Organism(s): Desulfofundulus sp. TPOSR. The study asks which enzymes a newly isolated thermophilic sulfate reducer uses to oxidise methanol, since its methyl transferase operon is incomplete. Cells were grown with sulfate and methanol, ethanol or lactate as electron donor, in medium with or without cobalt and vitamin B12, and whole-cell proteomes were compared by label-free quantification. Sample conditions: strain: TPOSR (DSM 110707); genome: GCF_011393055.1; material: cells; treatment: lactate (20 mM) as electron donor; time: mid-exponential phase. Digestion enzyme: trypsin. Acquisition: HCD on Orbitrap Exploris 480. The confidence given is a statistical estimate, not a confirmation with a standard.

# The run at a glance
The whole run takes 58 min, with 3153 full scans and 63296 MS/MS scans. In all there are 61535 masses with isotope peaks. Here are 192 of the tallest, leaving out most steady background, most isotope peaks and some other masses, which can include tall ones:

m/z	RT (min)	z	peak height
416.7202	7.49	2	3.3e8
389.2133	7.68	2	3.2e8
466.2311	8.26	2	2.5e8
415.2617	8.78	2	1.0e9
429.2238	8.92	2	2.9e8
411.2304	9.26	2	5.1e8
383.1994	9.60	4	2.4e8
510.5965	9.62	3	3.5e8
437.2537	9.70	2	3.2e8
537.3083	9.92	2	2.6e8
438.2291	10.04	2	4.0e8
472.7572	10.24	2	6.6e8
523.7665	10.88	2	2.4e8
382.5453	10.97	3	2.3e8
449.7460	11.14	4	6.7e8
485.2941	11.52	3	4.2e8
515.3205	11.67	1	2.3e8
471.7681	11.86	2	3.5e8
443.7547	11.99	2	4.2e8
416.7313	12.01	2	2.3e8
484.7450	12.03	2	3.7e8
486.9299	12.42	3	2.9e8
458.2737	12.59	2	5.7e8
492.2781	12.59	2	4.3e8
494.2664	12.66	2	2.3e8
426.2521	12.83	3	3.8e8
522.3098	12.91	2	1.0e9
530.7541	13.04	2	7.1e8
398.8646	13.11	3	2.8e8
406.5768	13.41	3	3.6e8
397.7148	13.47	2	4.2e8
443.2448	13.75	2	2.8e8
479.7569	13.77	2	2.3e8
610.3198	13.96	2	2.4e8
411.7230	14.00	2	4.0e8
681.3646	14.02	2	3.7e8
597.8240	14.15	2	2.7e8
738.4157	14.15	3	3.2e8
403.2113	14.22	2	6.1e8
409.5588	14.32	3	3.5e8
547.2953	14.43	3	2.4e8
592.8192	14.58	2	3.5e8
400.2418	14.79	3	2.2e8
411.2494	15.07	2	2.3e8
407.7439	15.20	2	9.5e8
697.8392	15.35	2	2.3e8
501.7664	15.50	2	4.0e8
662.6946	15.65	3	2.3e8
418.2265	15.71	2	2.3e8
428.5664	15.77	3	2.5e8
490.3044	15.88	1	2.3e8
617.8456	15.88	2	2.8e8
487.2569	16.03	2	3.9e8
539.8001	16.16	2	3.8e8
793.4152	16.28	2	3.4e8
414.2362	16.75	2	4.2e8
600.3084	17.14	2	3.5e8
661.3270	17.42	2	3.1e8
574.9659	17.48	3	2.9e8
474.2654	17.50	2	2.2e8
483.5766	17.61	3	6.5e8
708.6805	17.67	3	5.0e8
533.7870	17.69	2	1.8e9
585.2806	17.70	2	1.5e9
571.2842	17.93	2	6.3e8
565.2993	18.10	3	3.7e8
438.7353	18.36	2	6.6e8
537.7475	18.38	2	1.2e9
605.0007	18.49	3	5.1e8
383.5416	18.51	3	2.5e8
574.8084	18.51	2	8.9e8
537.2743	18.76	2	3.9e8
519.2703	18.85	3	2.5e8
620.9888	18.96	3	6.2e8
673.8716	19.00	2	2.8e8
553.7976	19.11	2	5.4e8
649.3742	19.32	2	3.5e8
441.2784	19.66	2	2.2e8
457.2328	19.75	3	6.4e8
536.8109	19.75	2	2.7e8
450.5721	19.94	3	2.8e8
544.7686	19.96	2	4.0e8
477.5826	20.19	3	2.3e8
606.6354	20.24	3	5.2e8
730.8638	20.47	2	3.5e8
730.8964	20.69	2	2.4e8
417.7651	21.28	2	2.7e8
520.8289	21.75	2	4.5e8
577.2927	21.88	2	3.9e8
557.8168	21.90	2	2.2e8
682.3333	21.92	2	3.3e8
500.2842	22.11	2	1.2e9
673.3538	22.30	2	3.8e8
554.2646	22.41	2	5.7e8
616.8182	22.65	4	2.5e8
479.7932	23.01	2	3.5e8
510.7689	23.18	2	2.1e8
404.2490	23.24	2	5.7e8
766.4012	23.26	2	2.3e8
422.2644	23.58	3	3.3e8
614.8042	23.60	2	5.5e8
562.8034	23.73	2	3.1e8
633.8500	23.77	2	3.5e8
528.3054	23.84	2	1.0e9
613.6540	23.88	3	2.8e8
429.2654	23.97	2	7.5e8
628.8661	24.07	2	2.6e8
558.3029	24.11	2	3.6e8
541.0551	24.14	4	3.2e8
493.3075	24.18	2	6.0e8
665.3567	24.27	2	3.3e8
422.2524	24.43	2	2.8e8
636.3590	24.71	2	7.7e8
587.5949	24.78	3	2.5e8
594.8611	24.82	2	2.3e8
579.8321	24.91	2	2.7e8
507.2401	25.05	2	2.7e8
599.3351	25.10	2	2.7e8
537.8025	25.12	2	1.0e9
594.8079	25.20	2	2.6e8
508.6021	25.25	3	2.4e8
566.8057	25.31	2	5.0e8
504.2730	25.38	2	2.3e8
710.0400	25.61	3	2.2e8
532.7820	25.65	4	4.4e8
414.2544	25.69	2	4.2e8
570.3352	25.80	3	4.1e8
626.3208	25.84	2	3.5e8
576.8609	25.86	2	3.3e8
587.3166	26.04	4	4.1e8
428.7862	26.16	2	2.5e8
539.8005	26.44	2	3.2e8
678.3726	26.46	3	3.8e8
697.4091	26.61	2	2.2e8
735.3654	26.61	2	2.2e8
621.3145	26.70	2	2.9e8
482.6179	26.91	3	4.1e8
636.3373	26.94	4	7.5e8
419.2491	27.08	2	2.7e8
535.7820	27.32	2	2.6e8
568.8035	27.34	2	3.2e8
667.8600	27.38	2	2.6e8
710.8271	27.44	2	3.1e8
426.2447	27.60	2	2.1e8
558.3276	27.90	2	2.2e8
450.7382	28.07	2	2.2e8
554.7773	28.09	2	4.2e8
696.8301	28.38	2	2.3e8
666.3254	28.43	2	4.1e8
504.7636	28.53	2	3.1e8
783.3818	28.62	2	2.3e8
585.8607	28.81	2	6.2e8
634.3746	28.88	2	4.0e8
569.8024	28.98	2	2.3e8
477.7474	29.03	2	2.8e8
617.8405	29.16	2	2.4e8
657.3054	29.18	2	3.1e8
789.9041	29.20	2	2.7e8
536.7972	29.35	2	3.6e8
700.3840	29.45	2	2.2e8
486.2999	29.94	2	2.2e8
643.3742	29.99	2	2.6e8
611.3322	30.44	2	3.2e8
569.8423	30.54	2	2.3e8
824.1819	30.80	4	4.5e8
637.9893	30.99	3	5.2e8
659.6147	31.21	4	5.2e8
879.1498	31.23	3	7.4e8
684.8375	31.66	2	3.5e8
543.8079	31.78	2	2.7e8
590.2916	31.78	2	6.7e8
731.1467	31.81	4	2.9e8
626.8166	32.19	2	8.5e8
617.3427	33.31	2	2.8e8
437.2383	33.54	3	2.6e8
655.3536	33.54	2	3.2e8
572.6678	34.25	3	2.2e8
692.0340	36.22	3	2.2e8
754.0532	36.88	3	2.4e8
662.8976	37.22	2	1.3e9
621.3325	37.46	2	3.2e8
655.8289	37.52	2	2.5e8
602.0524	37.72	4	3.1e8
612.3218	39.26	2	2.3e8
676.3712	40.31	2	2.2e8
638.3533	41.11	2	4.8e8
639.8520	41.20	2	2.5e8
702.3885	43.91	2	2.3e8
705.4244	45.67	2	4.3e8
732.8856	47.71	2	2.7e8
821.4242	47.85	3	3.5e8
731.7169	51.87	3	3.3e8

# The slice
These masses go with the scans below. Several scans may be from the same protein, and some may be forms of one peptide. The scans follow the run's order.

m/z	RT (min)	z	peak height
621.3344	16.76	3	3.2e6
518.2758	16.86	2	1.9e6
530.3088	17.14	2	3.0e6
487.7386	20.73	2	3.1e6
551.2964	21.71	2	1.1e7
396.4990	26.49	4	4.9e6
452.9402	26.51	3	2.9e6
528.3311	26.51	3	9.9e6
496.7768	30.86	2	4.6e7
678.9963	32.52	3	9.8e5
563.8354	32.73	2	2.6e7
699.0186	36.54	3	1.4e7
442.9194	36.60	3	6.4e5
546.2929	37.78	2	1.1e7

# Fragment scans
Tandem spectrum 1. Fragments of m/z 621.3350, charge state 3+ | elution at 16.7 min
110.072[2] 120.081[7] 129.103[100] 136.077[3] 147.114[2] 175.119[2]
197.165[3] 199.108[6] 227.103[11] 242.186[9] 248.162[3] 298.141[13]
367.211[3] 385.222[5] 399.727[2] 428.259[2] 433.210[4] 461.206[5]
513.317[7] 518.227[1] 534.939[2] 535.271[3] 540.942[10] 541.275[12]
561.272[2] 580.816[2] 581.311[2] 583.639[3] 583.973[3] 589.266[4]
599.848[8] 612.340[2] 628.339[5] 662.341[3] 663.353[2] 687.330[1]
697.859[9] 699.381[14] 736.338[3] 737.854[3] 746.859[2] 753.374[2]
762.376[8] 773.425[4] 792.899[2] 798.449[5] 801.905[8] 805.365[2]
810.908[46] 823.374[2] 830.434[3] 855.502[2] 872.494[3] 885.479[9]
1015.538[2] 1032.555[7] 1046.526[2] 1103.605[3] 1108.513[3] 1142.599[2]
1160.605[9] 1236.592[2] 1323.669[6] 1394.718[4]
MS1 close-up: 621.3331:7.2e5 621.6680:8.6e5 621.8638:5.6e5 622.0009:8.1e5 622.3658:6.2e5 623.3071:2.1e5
ID: IKPEAYGAFSVADKHTK - confident, 99%
Protein: DUF458 domain-containing protein (SAMN02745219_03241, A0A1M6LTY2, Desulfofundulus thermosubterraneus)
Fragment assignments:
m/z 129.103: y1-H2O
m/z 810.908: y15(2+)
m/z 699.381: y6
m/z 298.141: internal PEA
m/z 541.275: y15(3+)+i
m/z 227.103: internal PE
m/z 540.942: y15(3+)
m/z 1160.605: y11
m/z 242.186: b2
m/z 697.859: y13(2+)
m/z 885.479: y8
m/z 801.905: y15-H2O(2+)
m/z 762.376: y14(2+)
m/z 1032.555: y9
m/z 120.081: imm. F
m/z 513.317: y4
m/z 1323.669: y12
m/z 199.108: internal PE-CO
m/z 798.449: y7
m/z 385.222: y3
m/z 628.339: y5
m/z 461.206: internal PEAY
m/z 589.266: internal PEAYGA
m/z 1394.718: y13
m/z 662.341: y12(2+)
m/z 136.077: imm. Y
m/z 583.973: y16(3+)+i
m/z 248.162: y2
m/z 367.211: y3-H2O
m/z 1103.605: y10
m/z 830.434: b8
m/z 583.639: y16(3+)
m/z 110.072: imm. H
m/z 753.374: y14-H2O(2+)
m/z 1142.599: y11-H2O
m/z 399.727: y7(2+)
m/z 580.816: y11(2+)
m/z 1046.526: b10-H2O
m/z 147.114: y1
m/z 1015.538: y9-NH3
m/z 518.227: internal PEAYG

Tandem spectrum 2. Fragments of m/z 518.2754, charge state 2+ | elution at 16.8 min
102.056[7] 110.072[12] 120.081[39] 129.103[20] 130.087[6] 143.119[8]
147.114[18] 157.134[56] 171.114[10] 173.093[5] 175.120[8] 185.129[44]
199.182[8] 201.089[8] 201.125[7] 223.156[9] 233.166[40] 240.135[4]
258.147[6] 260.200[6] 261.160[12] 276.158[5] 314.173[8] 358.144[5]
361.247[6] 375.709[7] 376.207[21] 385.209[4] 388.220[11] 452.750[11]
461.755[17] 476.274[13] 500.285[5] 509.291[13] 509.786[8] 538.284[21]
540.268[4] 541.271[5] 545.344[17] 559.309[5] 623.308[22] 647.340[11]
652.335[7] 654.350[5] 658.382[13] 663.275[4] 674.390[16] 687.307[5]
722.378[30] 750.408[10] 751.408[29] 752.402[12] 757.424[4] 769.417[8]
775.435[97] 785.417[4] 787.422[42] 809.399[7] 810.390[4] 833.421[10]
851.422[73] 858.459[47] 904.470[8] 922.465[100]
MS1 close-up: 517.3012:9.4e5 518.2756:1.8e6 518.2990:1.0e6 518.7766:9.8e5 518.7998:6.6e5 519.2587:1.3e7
ID: IAEVM[Oxidation]DTLK - confident, 99%
Protein: Heterodisulfide reductase subunit C (SAMN02745219_00998, A0A1M6DTW5, Desulfofundulus thermosubterraneus)
Fragment assignments:
m/z 922.465: y8
m/z 851.422: y7
m/z 157.134: a2
m/z 858.459: y8-CH4SO
m/z 185.129: b2
m/z 787.422: y7-CH4SO
m/z 722.378: y6
m/z 623.308: y5
m/z 129.103: y1-H2O
m/z 147.114: y1
m/z 658.382: y6-CH4SO
m/z 476.274: y4
m/z 314.173: b3
m/z 102.056: imm. E
m/z 260.200: y2
m/z 130.087: y1-NH3
m/z 361.247: y3
m/z 559.309: y5-CH4SO

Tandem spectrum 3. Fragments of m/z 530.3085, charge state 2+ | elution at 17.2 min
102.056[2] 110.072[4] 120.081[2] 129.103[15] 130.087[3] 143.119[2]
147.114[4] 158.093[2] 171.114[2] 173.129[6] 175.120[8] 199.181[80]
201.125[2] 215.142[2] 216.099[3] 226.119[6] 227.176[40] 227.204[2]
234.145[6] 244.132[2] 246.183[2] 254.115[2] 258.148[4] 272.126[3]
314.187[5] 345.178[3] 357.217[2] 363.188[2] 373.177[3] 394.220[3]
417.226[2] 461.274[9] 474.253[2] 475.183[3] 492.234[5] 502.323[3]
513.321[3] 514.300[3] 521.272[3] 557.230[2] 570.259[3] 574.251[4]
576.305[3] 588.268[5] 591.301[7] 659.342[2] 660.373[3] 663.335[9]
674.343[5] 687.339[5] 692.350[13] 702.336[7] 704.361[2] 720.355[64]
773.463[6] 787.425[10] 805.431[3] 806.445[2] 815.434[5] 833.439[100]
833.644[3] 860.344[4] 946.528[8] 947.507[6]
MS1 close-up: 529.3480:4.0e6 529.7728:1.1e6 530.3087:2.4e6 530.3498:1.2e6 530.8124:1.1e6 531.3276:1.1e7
ID: IIIGSDSQVK - confident, 99%
Protein: DUF458 domain-containing protein (SAMN02745219_03241, A0A1M6LTY2, Desulfofundulus thermosubterraneus)
Fragment assignments:
m/z 833.439: y8
m/z 199.181: a2
m/z 720.355: y7
m/z 227.176: b2
m/z 129.103: y1-H2O
m/z 461.274: y4
m/z 663.335: y6
m/z 946.528: y9
m/z 702.336: y7-H2O
m/z 815.434: y8-H2O
m/z 258.148: internal IGS
m/z 147.114: y1
m/z 130.087: y1-NH3
m/z 216.099: internal SQ
m/z 576.305: y5
m/z 357.217: y3-NH3
m/z 246.183: y2
m/z 171.114: internal IG
m/z 417.226: y8(2+)
m/z 143.119: internal IG-CO

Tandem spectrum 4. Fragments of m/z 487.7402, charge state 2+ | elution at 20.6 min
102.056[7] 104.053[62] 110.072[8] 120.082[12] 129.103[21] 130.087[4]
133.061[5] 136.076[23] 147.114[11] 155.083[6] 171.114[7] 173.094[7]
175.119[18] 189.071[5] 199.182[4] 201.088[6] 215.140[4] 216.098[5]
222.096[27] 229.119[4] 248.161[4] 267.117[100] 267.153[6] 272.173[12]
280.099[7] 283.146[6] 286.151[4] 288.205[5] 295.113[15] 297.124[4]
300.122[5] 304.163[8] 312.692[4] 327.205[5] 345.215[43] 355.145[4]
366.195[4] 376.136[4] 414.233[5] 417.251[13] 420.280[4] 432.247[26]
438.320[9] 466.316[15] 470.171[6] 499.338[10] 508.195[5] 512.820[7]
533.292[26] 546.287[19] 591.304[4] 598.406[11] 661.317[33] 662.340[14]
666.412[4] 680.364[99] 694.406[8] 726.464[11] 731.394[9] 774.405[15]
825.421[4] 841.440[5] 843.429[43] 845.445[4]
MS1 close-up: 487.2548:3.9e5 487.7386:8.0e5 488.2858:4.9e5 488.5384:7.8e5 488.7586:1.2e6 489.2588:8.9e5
ID: MYFTSPTK - confident, 99%
Protein: DUF458 domain-containing protein (SAMN02745219_03241, A0A1M6LTY2, Desulfofundulus thermosubterraneus)
Fragment assignments:
m/z 267.117: a2
m/z 680.364: y6
m/z 104.053: imm. M
m/z 345.215: y3
m/z 843.429: y7
m/z 432.247: y4
m/z 533.292: y5
m/z 136.076: imm. Y
m/z 129.103: y1-H2O
m/z 295.113: b2
m/z 120.082: imm. F
m/z 147.114: y1
m/z 267.153: y5(2+)
m/z 327.205: y3-H2O
m/z 414.233: y4-H2O
m/z 825.421: y7-H2O
m/z 130.087: y1-NH3
m/z 248.161: y2

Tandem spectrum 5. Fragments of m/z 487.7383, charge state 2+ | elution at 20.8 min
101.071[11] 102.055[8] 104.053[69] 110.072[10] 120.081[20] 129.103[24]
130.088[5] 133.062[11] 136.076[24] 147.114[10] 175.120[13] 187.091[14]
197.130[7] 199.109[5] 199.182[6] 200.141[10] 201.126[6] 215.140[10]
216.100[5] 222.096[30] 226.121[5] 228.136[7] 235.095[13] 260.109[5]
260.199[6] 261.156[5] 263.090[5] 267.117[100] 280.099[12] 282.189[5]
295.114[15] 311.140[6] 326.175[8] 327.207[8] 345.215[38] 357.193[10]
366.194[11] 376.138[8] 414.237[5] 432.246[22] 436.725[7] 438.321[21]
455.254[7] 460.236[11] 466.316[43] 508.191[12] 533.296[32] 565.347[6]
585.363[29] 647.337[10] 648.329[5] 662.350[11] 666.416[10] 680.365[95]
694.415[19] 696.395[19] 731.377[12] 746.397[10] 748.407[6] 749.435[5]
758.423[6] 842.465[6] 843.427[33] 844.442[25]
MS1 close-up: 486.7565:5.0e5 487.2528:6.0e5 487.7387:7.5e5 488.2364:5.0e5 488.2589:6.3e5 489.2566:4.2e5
The same precursor as scan 4 and at about the same time. The peaks in common include scan 4's b2, y1, y3, y4, y5, y6 and y7.
ID: MYFTSPTK - confident, 99%
Protein: DUF458 domain-containing protein (SAMN02745219_03241, A0A1M6LTY2, Desulfofundulus thermosubterraneus)
Fragment assignments:
m/z 267.117: a2
m/z 680.365: y6
m/z 104.053: imm. M
m/z 345.215: y3
m/z 843.427: y7
m/z 533.296: y5
m/z 136.076: imm. Y
m/z 129.103: y1-H2O
m/z 432.246: y4
m/z 120.081: imm. F
m/z 295.114: b2
m/z 662.350: y6-H2O
m/z 147.114: y1
m/z 327.207: y3-H2O
m/z 311.140: internal YF
m/z 130.088: y1-NH3
m/z 414.237: y4-H2O
m/z 199.109: internal PT

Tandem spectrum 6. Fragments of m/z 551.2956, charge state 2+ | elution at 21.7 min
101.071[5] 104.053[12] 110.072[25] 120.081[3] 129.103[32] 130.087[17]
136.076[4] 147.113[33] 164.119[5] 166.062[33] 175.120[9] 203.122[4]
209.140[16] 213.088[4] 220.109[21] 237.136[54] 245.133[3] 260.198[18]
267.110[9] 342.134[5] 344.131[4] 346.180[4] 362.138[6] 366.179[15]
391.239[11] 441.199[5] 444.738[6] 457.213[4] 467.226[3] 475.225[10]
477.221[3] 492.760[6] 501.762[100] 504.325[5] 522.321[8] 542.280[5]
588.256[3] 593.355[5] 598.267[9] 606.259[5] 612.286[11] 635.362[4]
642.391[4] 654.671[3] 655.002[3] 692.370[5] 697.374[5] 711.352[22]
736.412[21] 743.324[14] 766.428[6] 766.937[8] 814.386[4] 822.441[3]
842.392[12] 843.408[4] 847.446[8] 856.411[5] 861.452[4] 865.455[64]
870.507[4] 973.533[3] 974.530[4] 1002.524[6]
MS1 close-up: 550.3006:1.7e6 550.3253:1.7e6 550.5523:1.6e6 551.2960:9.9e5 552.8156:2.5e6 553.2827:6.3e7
ID: VHETMLMLK - confident, 99%
Protein: Heterodisulfide reductase subunit C (SAMN02745219_00998, A0A1M6DTW5, Desulfofundulus thermosubterraneus)
Fragment assignments:
m/z 501.762: y8(2+)
m/z 865.455: y7
m/z 237.136: b2
m/z 147.113: y1
m/z 129.103: y1-H2O
m/z 110.072: imm. H
m/z 711.352: b6
m/z 736.412: y6
m/z 260.198: y2
m/z 130.087: y1-NH3
m/z 209.140: a2
m/z 366.179: b3
m/z 842.392: b7
m/z 104.053: imm. M
m/z 391.239: y3
m/z 475.225: internal ETML
m/z 598.267: b5
m/z 267.110: internal HE
m/z 847.446: y7-H2O
m/z 1002.524: y8
m/z 492.760: y8-H2O(2+)
m/z 362.138: internal ETM
m/z 504.325: y4
m/z 346.180: internal TML
m/z 344.131: internal ETM-H2O
m/z 635.362: y5
m/z 467.226: b4
m/z 245.133: internal ML
m/z 477.221: internal TMLM

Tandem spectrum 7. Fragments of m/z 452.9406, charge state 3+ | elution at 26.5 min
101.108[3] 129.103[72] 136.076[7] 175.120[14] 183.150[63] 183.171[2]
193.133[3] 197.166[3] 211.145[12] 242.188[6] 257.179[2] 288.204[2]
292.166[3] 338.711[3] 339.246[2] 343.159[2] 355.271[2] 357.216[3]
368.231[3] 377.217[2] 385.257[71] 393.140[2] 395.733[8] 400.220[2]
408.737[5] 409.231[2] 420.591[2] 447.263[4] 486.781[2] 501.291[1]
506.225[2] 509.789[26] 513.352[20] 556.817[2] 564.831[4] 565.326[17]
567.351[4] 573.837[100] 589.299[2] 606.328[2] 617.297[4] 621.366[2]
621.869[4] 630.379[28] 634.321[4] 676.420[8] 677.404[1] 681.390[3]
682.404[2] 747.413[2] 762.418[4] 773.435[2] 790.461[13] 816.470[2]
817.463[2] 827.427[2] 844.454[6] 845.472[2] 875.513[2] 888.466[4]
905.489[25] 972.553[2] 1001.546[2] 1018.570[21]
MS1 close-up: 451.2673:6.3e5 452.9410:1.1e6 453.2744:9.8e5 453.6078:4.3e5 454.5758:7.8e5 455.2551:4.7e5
ID: PIKLDNYKPLR - confident, 99%
Protein: DNA-binding transcriptional regulator, GntR family (SAMN02745219_00758, A0A1M6CUF7, Desulfofundulus thermosubterraneus)
Fragment assignments:
m/z 573.837: y9(2+)
m/z 385.257: y3
m/z 183.150: a2
m/z 630.379: y10(2+)
m/z 509.789: y8(2+)
m/z 905.489: y7
m/z 1018.570: y8
m/z 513.352: y4
m/z 565.326: y9-NH3(2+)
m/z 175.120: y1
m/z 790.461: y6
m/z 211.145: b2
m/z 676.420: y5
m/z 395.733: y6(2+)
m/z 136.076: imm. Y
m/z 844.454: b7
m/z 242.188: internal IK
m/z 564.831: y9-H2O(2+)
m/z 567.351: b5
m/z 447.263: prec-NH3(3+)
m/z 888.466: y7-NH3
m/z 621.869: y10-NH3(2+)
m/z 357.216: internal KLD
m/z 193.133: y3(2+)
m/z 368.231: y3-NH3
m/z 681.390: b6
m/z 292.166: internal YK
m/z 101.108: imm. K
m/z 338.711: y5(2+)
m/z 420.591: y10(3+)
m/z 486.781: b8(2+)
m/z 506.225: internal LDNY
m/z 393.140: internal DNY
m/z 773.435: y6-NH3
m/z 288.204: y2
m/z 972.553: b8
m/z 257.179: y4(2+)
m/z 355.271: internal IKL
m/z 1001.546: y8-NH3
m/z 343.159: internal LDN
m/z 827.427: b7-NH3
m/z 621.366: y10-H2O(2+)

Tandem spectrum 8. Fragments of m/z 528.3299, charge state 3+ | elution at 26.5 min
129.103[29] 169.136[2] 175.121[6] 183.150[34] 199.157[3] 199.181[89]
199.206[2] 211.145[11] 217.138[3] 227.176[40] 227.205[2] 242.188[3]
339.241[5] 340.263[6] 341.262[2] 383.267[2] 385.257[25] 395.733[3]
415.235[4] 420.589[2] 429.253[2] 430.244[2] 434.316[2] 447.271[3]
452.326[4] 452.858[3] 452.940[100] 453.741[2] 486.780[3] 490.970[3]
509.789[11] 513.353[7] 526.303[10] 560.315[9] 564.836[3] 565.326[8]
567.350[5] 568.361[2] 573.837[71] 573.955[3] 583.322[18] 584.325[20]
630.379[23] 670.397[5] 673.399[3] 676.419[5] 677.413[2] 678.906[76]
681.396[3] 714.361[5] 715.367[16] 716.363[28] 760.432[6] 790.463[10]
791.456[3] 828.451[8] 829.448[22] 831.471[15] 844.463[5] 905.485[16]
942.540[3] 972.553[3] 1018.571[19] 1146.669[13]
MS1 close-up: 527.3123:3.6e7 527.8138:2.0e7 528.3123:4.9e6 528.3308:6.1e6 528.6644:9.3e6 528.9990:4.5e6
Relative to scan 7, this peptide measures about 226.17 Da heavier. The two peak together, so the shorter may have broken off the longer in the ion source. Shared peaks include scan 7's y6, y6(2+), y7, y8, y8(2+), y9(2+), y10(2+) and y10(3+).
ID: LIPIKLDNYKPLR - confident, 99%
Protein: DNA-binding transcriptional regulator, GntR family (SAMN02745219_00758, A0A1M6CUF7, Desulfofundulus thermosubterraneus)
Fragment assignments:
m/z 452.940: y11(3+)
m/z 199.181: a2
m/z 678.906: y11(2+)
m/z 573.837: y9(2+)
m/z 227.176: b2
m/z 183.150: internal IP-CO
m/z 385.257: y3
m/z 630.379: y10(2+)
m/z 1018.571: y8
m/z 905.485: y7
m/z 1146.669: y9
m/z 211.145: internal IP
m/z 509.789: y8(2+)
m/z 790.463: y6
m/z 565.326: y9-NH3(2+)
m/z 513.353: y4
m/z 175.121: y1
m/z 567.350: internal PIKLD
m/z 339.241: internal PIK
m/z 670.397: y11-NH3(2+)
m/z 676.419: y5
m/z 452.326: internal IPIK
m/z 395.733: y6(2+)
m/z 242.188: internal IK
m/z 681.396: internal PIKLDN
m/z 564.836: y9-H2O(2+)
m/z 420.589: y10(3+)
Probable co-eluting peptide: LLIMGPPGAGK (2+, m/z 527.31): b3 340.263, y6 526.303, y7 583.322, y8 714.361

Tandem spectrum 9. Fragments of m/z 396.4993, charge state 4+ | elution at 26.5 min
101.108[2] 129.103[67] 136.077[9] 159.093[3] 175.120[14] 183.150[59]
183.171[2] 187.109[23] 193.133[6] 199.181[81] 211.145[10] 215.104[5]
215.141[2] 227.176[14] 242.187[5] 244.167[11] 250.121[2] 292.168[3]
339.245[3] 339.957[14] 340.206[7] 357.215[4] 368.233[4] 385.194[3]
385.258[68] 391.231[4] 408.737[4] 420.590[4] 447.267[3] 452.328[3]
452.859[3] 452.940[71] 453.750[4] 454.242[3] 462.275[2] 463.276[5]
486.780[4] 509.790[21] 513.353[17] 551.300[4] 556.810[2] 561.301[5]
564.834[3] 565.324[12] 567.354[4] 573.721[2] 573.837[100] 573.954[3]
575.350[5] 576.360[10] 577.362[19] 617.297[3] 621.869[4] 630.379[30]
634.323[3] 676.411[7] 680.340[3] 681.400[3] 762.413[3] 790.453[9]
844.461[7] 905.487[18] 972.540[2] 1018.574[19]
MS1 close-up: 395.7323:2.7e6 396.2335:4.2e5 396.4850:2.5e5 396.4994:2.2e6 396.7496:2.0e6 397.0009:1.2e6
The same neutral mass as scan 8, in a different charge state and at about the same time. The peaks in common include that scan's y6, y7, y8, y8(2+), y9(2+), y10(2+), y10(3+) and y11(3+).
ID: LIPIKLDNYKPLR - confident, 99%
Protein: DNA-binding transcriptional regulator, GntR family (SAMN02745219_00758, A0A1M6CUF7, Desulfofundulus thermosubterraneus)
Fragment assignments:
m/z 573.837: y9(2+)
m/z 199.181: a2
m/z 452.940: y11(3+)
m/z 385.258: y3
m/z 183.150: internal IP-CO
m/z 630.379: y10(2+)
m/z 509.790: y8(2+)
m/z 1018.574: y8
m/z 905.487: y7
m/z 513.353: y4
m/z 175.120: y1
m/z 339.957: y11(4+)
m/z 227.176: b2
m/z 565.324: y9-NH3(2+)
m/z 211.145: internal IP
m/z 136.077: imm. Y
m/z 790.453: y6
m/z 340.206: y11(4+)+i
m/z 676.411: y5
m/z 193.133: y3(2+)
m/z 242.187: internal IK
m/z 621.869: y10-NH3(2+)
m/z 420.590: y10(3+)
m/z 357.215: internal KLD
m/z 368.233: y3-NH3
m/z 567.354: internal PIKLD
m/z 681.400: internal PIKLDN
m/z 292.168: internal YK
m/z 452.328: internal IPIK
m/z 564.834: y9-H2O(2+)
m/z 101.108: imm. K

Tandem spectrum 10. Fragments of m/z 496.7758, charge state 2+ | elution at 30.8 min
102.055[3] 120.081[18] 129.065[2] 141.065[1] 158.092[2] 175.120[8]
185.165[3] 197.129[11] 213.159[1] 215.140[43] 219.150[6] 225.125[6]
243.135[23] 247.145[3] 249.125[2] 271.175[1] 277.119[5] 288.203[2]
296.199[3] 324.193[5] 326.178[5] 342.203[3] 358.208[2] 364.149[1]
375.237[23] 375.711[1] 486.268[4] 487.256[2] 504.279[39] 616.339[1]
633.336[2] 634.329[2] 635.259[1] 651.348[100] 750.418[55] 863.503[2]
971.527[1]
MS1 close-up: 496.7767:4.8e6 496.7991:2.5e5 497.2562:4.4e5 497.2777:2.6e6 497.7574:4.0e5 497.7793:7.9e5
ID: ELVFESLR - confident, 99%
Protein: DNA-binding transcriptional regulator, GntR family (SAMN02745219_00758, A0A1M6CUF7, Desulfofundulus thermosubterraneus)
Fragment assignments:
m/z 651.348: y5
m/z 750.418: y6
m/z 215.140: a2
m/z 504.279: y4
m/z 375.237: y3
m/z 243.135: b2
m/z 120.081: imm. F
m/z 175.120: y1
m/z 219.150: internal VF-CO
m/z 225.125: b2-H2O
m/z 324.193: b3-H2O
m/z 326.178: y5(2+)
m/z 277.119: internal FE
m/z 486.268: y4-H2O
m/z 247.145: internal VF
m/z 102.055: a1
m/z 342.203: b3
m/z 185.165: internal LV-CO
m/z 249.125: internal FE-CO
m/z 633.336: y5-H2O
m/z 288.203: y2
m/z 358.208: y3-NH3
m/z 487.256: y4-NH3
m/z 863.503: y7
m/z 158.092: y1-NH3
m/z 364.149: internal FES
m/z 375.711: y6(2+)
m/z 271.175: y2-NH3
m/z 213.159: internal LV

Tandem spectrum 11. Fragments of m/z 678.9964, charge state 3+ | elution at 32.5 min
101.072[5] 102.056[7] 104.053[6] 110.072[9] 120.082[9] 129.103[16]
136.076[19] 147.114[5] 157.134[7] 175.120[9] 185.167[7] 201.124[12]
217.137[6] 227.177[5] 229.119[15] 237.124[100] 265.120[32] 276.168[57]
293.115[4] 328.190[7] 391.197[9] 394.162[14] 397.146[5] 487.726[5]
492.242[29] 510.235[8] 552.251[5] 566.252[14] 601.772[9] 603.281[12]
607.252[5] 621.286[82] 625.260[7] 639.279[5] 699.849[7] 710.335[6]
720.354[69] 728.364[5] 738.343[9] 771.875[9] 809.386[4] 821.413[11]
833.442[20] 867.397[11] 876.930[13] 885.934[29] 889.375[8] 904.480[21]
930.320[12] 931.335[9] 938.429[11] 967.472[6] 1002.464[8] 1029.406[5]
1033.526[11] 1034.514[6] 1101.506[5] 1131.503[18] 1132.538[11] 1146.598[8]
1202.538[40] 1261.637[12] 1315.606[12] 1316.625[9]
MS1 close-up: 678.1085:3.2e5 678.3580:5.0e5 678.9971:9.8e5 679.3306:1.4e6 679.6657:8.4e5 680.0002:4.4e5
ID: TYEVSGHDLEALVETDTR - confident, 99%
Protein: DNA-binding transcriptional regulator, GntR family (SAMN02745219_00758, A0A1M6CUF7, Desulfofundulus thermosubterraneus)
Fragment assignments:
m/z 237.124: a2
m/z 621.286: y5
m/z 720.354: y6
m/z 276.168: y2
m/z 1202.538: b11
m/z 265.120: b2
m/z 885.934: y16(2+)
m/z 492.242: y4
m/z 904.480: y8
m/z 833.442: y7
m/z 136.076: imm. Y
m/z 1131.503: b10
m/z 229.119: internal EV
m/z 394.162: b3
m/z 566.252: b10(2+)
m/z 876.930: y16-H2O(2+)
m/z 201.124: internal EV-CO
m/z 1315.606: b12
m/z 1261.637: y11
m/z 603.281: y5-H2O
m/z 1033.526: y9
m/z 821.413: y15(2+)
m/z 771.875: y14(2+)
m/z 601.772: b11(2+)
m/z 175.120: y1
m/z 391.197: y3
m/z 110.072: imm. H
m/z 889.375: b8
m/z 1146.598: y10
m/z 1002.464: b9
m/z 699.849: y12(2+)
m/z 102.056: imm. E
m/z 967.472: y17(2+)
m/z 728.364: y13(2+)
m/z 397.146: internal SGHD
m/z 293.115: internal YE

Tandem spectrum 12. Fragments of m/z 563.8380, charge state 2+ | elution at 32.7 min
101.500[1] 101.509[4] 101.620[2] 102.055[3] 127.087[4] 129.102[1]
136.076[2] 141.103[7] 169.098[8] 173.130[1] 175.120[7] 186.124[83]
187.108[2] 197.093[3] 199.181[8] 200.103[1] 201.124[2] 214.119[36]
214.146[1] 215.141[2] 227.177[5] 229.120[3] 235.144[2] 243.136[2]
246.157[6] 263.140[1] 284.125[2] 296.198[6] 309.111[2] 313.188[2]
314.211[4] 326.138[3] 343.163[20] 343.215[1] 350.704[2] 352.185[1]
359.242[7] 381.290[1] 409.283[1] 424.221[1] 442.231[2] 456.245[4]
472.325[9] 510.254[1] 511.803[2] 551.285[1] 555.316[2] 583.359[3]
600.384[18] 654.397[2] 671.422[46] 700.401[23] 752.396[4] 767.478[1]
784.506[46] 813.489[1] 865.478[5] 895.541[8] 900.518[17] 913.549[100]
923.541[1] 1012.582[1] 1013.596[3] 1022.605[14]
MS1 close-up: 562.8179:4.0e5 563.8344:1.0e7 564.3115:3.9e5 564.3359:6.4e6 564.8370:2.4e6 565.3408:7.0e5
ID: NVELAQILAR - confident, 99%
Protein: DNA-binding transcriptional regulator, GntR family (SAMN02745219_00758, A0A1M6CUF7, Desulfofundulus thermosubterraneus)
Fragment assignments:
m/z 913.549: y8
m/z 186.124: a2
m/z 784.506: y7
m/z 671.422: y6
m/z 214.119: b2
m/z 343.163: b3
m/z 600.384: y5
m/z 472.325: y4
m/z 895.541: y8-H2O
m/z 175.120: y1
m/z 359.242: y3
m/z 246.157: y2
m/z 456.245: b4
m/z 102.055: imm. E
m/z 326.138: b3-NH3
m/z 197.093: b2-NH3
m/z 229.120: internal VE
m/z 583.359: y5-NH3
m/z 201.124: internal VE-CO
m/z 243.136: internal EL
m/z 313.188: internal LAQ
m/z 215.141: internal EL-CO
m/z 555.316: prec-NH3(2+)
m/z 442.231: internal ELAQ
m/z 654.397: y6-NH3
m/z 200.103: internal AQ
m/z 510.254: b5-NH3
m/z 767.478: y7-NH3
Probable co-eluting peptide: ILSIPSELVR (2+, m/z 563.85): b2 227.177, b3 314.211, y6 700.401, y7 813.489, y8 900.518, y9 1013.596

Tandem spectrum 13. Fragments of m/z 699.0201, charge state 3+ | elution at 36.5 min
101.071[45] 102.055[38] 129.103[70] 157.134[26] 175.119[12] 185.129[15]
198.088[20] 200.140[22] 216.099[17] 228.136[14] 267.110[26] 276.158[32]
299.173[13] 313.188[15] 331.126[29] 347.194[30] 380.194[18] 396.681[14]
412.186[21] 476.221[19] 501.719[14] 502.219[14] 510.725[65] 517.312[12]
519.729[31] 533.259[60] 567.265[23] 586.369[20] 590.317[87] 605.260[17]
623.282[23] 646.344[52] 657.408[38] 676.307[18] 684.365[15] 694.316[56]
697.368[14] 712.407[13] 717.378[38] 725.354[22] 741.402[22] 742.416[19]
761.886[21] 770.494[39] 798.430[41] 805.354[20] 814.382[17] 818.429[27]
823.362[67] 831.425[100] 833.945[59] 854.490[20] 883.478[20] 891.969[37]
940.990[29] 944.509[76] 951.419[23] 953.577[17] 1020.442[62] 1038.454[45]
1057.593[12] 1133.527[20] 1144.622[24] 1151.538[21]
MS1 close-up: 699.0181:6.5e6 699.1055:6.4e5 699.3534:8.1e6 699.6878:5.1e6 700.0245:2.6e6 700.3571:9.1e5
ID: EHIENAEQSLLNALGEAKE - confident, 99%
Protein: DNA-binding transcriptional regulator, GntR family (SAMN02745219_00758, A0A1M6CUF7, Desulfofundulus thermosubterraneus)
Fragment assignments:
m/z 831.425: y8
m/z 944.509: y9
m/z 823.362: b7
m/z 510.725: b9-H2O(2+)
m/z 1020.442: b9-H2O
m/z 533.259: y5
m/z 694.316: b6
m/z 646.344: y6
m/z 1038.454: b9
m/z 101.071: imm. Q
m/z 717.378: y7
m/z 102.055: a1
m/z 276.158: y2
m/z 519.729: b9(2+)
m/z 347.194: y3
m/z 267.110: b2
m/z 157.134: internal AL-CO
m/z 1144.622: y11
m/z 567.265: b10-H2O(2+)
m/z 951.419: b8
m/z 623.282: b5
m/z 200.140: internal AK
m/z 725.354: b13(2+)
m/z 1151.538: b10
m/z 412.186: b7(2+)
m/z 198.088: internal QS-H2O
m/z 1133.527: b10-H2O
m/z 805.354: b7-H2O
m/z 676.307: b6-H2O
m/z 380.194: b3
m/z 216.099: internal QS
m/z 185.129: internal AL
m/z 228.136: internal LN
m/z 299.173: internal LNA
m/z 1057.593: y10

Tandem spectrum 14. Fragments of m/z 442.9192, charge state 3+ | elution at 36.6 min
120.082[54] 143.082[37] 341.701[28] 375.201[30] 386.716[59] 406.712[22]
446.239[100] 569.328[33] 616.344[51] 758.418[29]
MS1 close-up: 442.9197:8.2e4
ID: AALEALAAGLAAER - probable, 90%
Protein: DNA-binding transcriptional regulator, GntR family (SAMN02745219_00758, A0A1M6CUF7, Desulfofundulus thermosubterraneus)
Fragment assignments:
m/z 446.239: y4
m/z 616.344: y6
m/z 143.082: b2
m/z 569.328: b6
m/z 375.201: y3
m/z 758.418: y8

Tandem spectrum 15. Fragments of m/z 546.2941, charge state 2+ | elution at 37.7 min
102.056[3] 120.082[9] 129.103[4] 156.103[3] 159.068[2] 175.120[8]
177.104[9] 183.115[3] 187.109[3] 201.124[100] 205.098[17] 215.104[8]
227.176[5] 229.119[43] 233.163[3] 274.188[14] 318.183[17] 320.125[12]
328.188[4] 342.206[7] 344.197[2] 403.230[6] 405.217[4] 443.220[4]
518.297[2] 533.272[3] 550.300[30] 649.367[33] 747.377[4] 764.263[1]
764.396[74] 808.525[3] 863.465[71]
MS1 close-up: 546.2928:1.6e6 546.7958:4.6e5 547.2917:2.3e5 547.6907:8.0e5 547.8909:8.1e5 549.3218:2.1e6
ID: DIVDVFEVR - confident, 99%
Protein: DNA-binding transcriptional regulator, GntR family (SAMN02745219_00758, A0A1M6CUF7, Desulfofundulus thermosubterraneus)
Fragment assignments:
m/z 201.124: a2
m/z 764.396: y6
m/z 863.465: y7
m/z 229.119: b2
m/z 649.367: y5
m/z 550.300: y4
m/z 274.188: y2
m/z 120.082: imm. F
m/z 175.120: y1
m/z 215.104: internal VD
m/z 403.230: y3
m/z 328.188: b3
m/z 443.220: b4
m/z 747.377: y6-NH3
m/z 187.109: internal VD-CO
m/z 533.272: y4-NH3
m/z 102.056: imm. E

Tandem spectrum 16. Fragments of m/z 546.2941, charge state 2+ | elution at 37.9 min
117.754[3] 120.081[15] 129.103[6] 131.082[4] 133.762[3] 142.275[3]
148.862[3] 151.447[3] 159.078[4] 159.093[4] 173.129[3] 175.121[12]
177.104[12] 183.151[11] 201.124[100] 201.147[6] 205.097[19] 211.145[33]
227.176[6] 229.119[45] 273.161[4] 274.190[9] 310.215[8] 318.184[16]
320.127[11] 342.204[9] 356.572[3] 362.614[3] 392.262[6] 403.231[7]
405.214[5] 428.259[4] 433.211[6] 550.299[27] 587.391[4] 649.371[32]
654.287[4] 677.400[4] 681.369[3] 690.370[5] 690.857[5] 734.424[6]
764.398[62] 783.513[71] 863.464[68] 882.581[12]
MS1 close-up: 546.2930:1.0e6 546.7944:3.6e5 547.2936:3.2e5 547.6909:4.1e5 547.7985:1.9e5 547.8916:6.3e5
The same precursor as scan 15 and at about the same time. Recurring here: scan 15's b2, y1, y2, y3, y4, y5, y6 and y7.
ID: DIVDVFEVR - confident, 99%
Protein: DNA-binding transcriptional regulator, GntR family (SAMN02745219_00758, A0A1M6CUF7, Desulfofundulus thermosubterraneus)
Fragment assignments:
m/z 201.124: a2
m/z 863.464: y7
m/z 764.398: y6
m/z 229.119: b2
m/z 649.371: y5
m/z 550.299: y4
m/z 120.081: imm. F
m/z 175.121: y1
m/z 274.190: y2
m/z 403.231: y3

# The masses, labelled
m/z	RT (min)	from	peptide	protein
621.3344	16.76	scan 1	IKPEAYGAFSVADKHTK	DUF458 domain-containing protein (A0A1M6LTY2)
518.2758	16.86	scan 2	IAEVM[Oxidation]DTLK	Heterodisulfide reductase subunit C (A0A1M6DTW5)
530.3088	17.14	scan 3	IIIGSDSQVK	DUF458 domain-containing protein (A0A1M6LTY2)
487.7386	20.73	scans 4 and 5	MYFTSPTK	DUF458 domain-containing protein (A0A1M6LTY2)
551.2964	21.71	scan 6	VHETMLMLK	Heterodisulfide reductase subunit C (A0A1M6DTW5)
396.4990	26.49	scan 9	LIPIKLDNYKPLR	DNA-binding transcriptional regulator, GntR family (A0A1M6CUF7)
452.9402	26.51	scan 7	PIKLDNYKPLR	DNA-binding transcriptional regulator, GntR family (A0A1M6CUF7)
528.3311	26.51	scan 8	LIPIKLDNYKPLR	DNA-binding transcriptional regulator, GntR family (A0A1M6CUF7)
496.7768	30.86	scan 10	ELVFESLR	DNA-binding transcriptional regulator, GntR family (A0A1M6CUF7)
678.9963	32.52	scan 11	TYEVSGHDLEALVETDTR	DNA-binding transcriptional regulator, GntR family (A0A1M6CUF7)
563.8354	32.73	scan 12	NVELAQILAR	DNA-binding transcriptional regulator, GntR family (A0A1M6CUF7)
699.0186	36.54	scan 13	EHIENAEQSLLNALGEAKE	DNA-binding transcriptional regulator, GntR family (A0A1M6CUF7)
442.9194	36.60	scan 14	AALEALAAGLAAER	DNA-binding transcriptional regulator, GntR family (A0A1M6CUF7)
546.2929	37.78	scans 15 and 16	DIVDVFEVR	DNA-binding transcriptional regulator, GntR family (A0A1M6CUF7)

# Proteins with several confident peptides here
- Scans 1, 3, 4 and 5: 3 peptides of DUF458 domain-containing protein (SAMN02745219_03241, A0A1M6LTY2, Desulfofundulus thermosubterraneus). These scans cover residues 1-8, 34-43 and 140-156 of its 156 residues.
- Scans 2 and 6: 2 peptides of Heterodisulfide reductase subunit C (SAMN02745219_00998, A0A1M6DTW5, Desulfofundulus thermosubterraneus). These scans cover residues 94-102 and 134-142 of its 189 residues.
- Scans 7, 8, 9, 10, 11, 12, 13, 14, 15 and 16: 8 peptides of DNA-binding transcriptional regulator, GntR family (SAMN02745219_00758, A0A1M6CUF7, Desulfofundulus thermosubterraneus). These scans cover residues 6-26, 86-108, 124-141 and 198-226 of its 226 residues.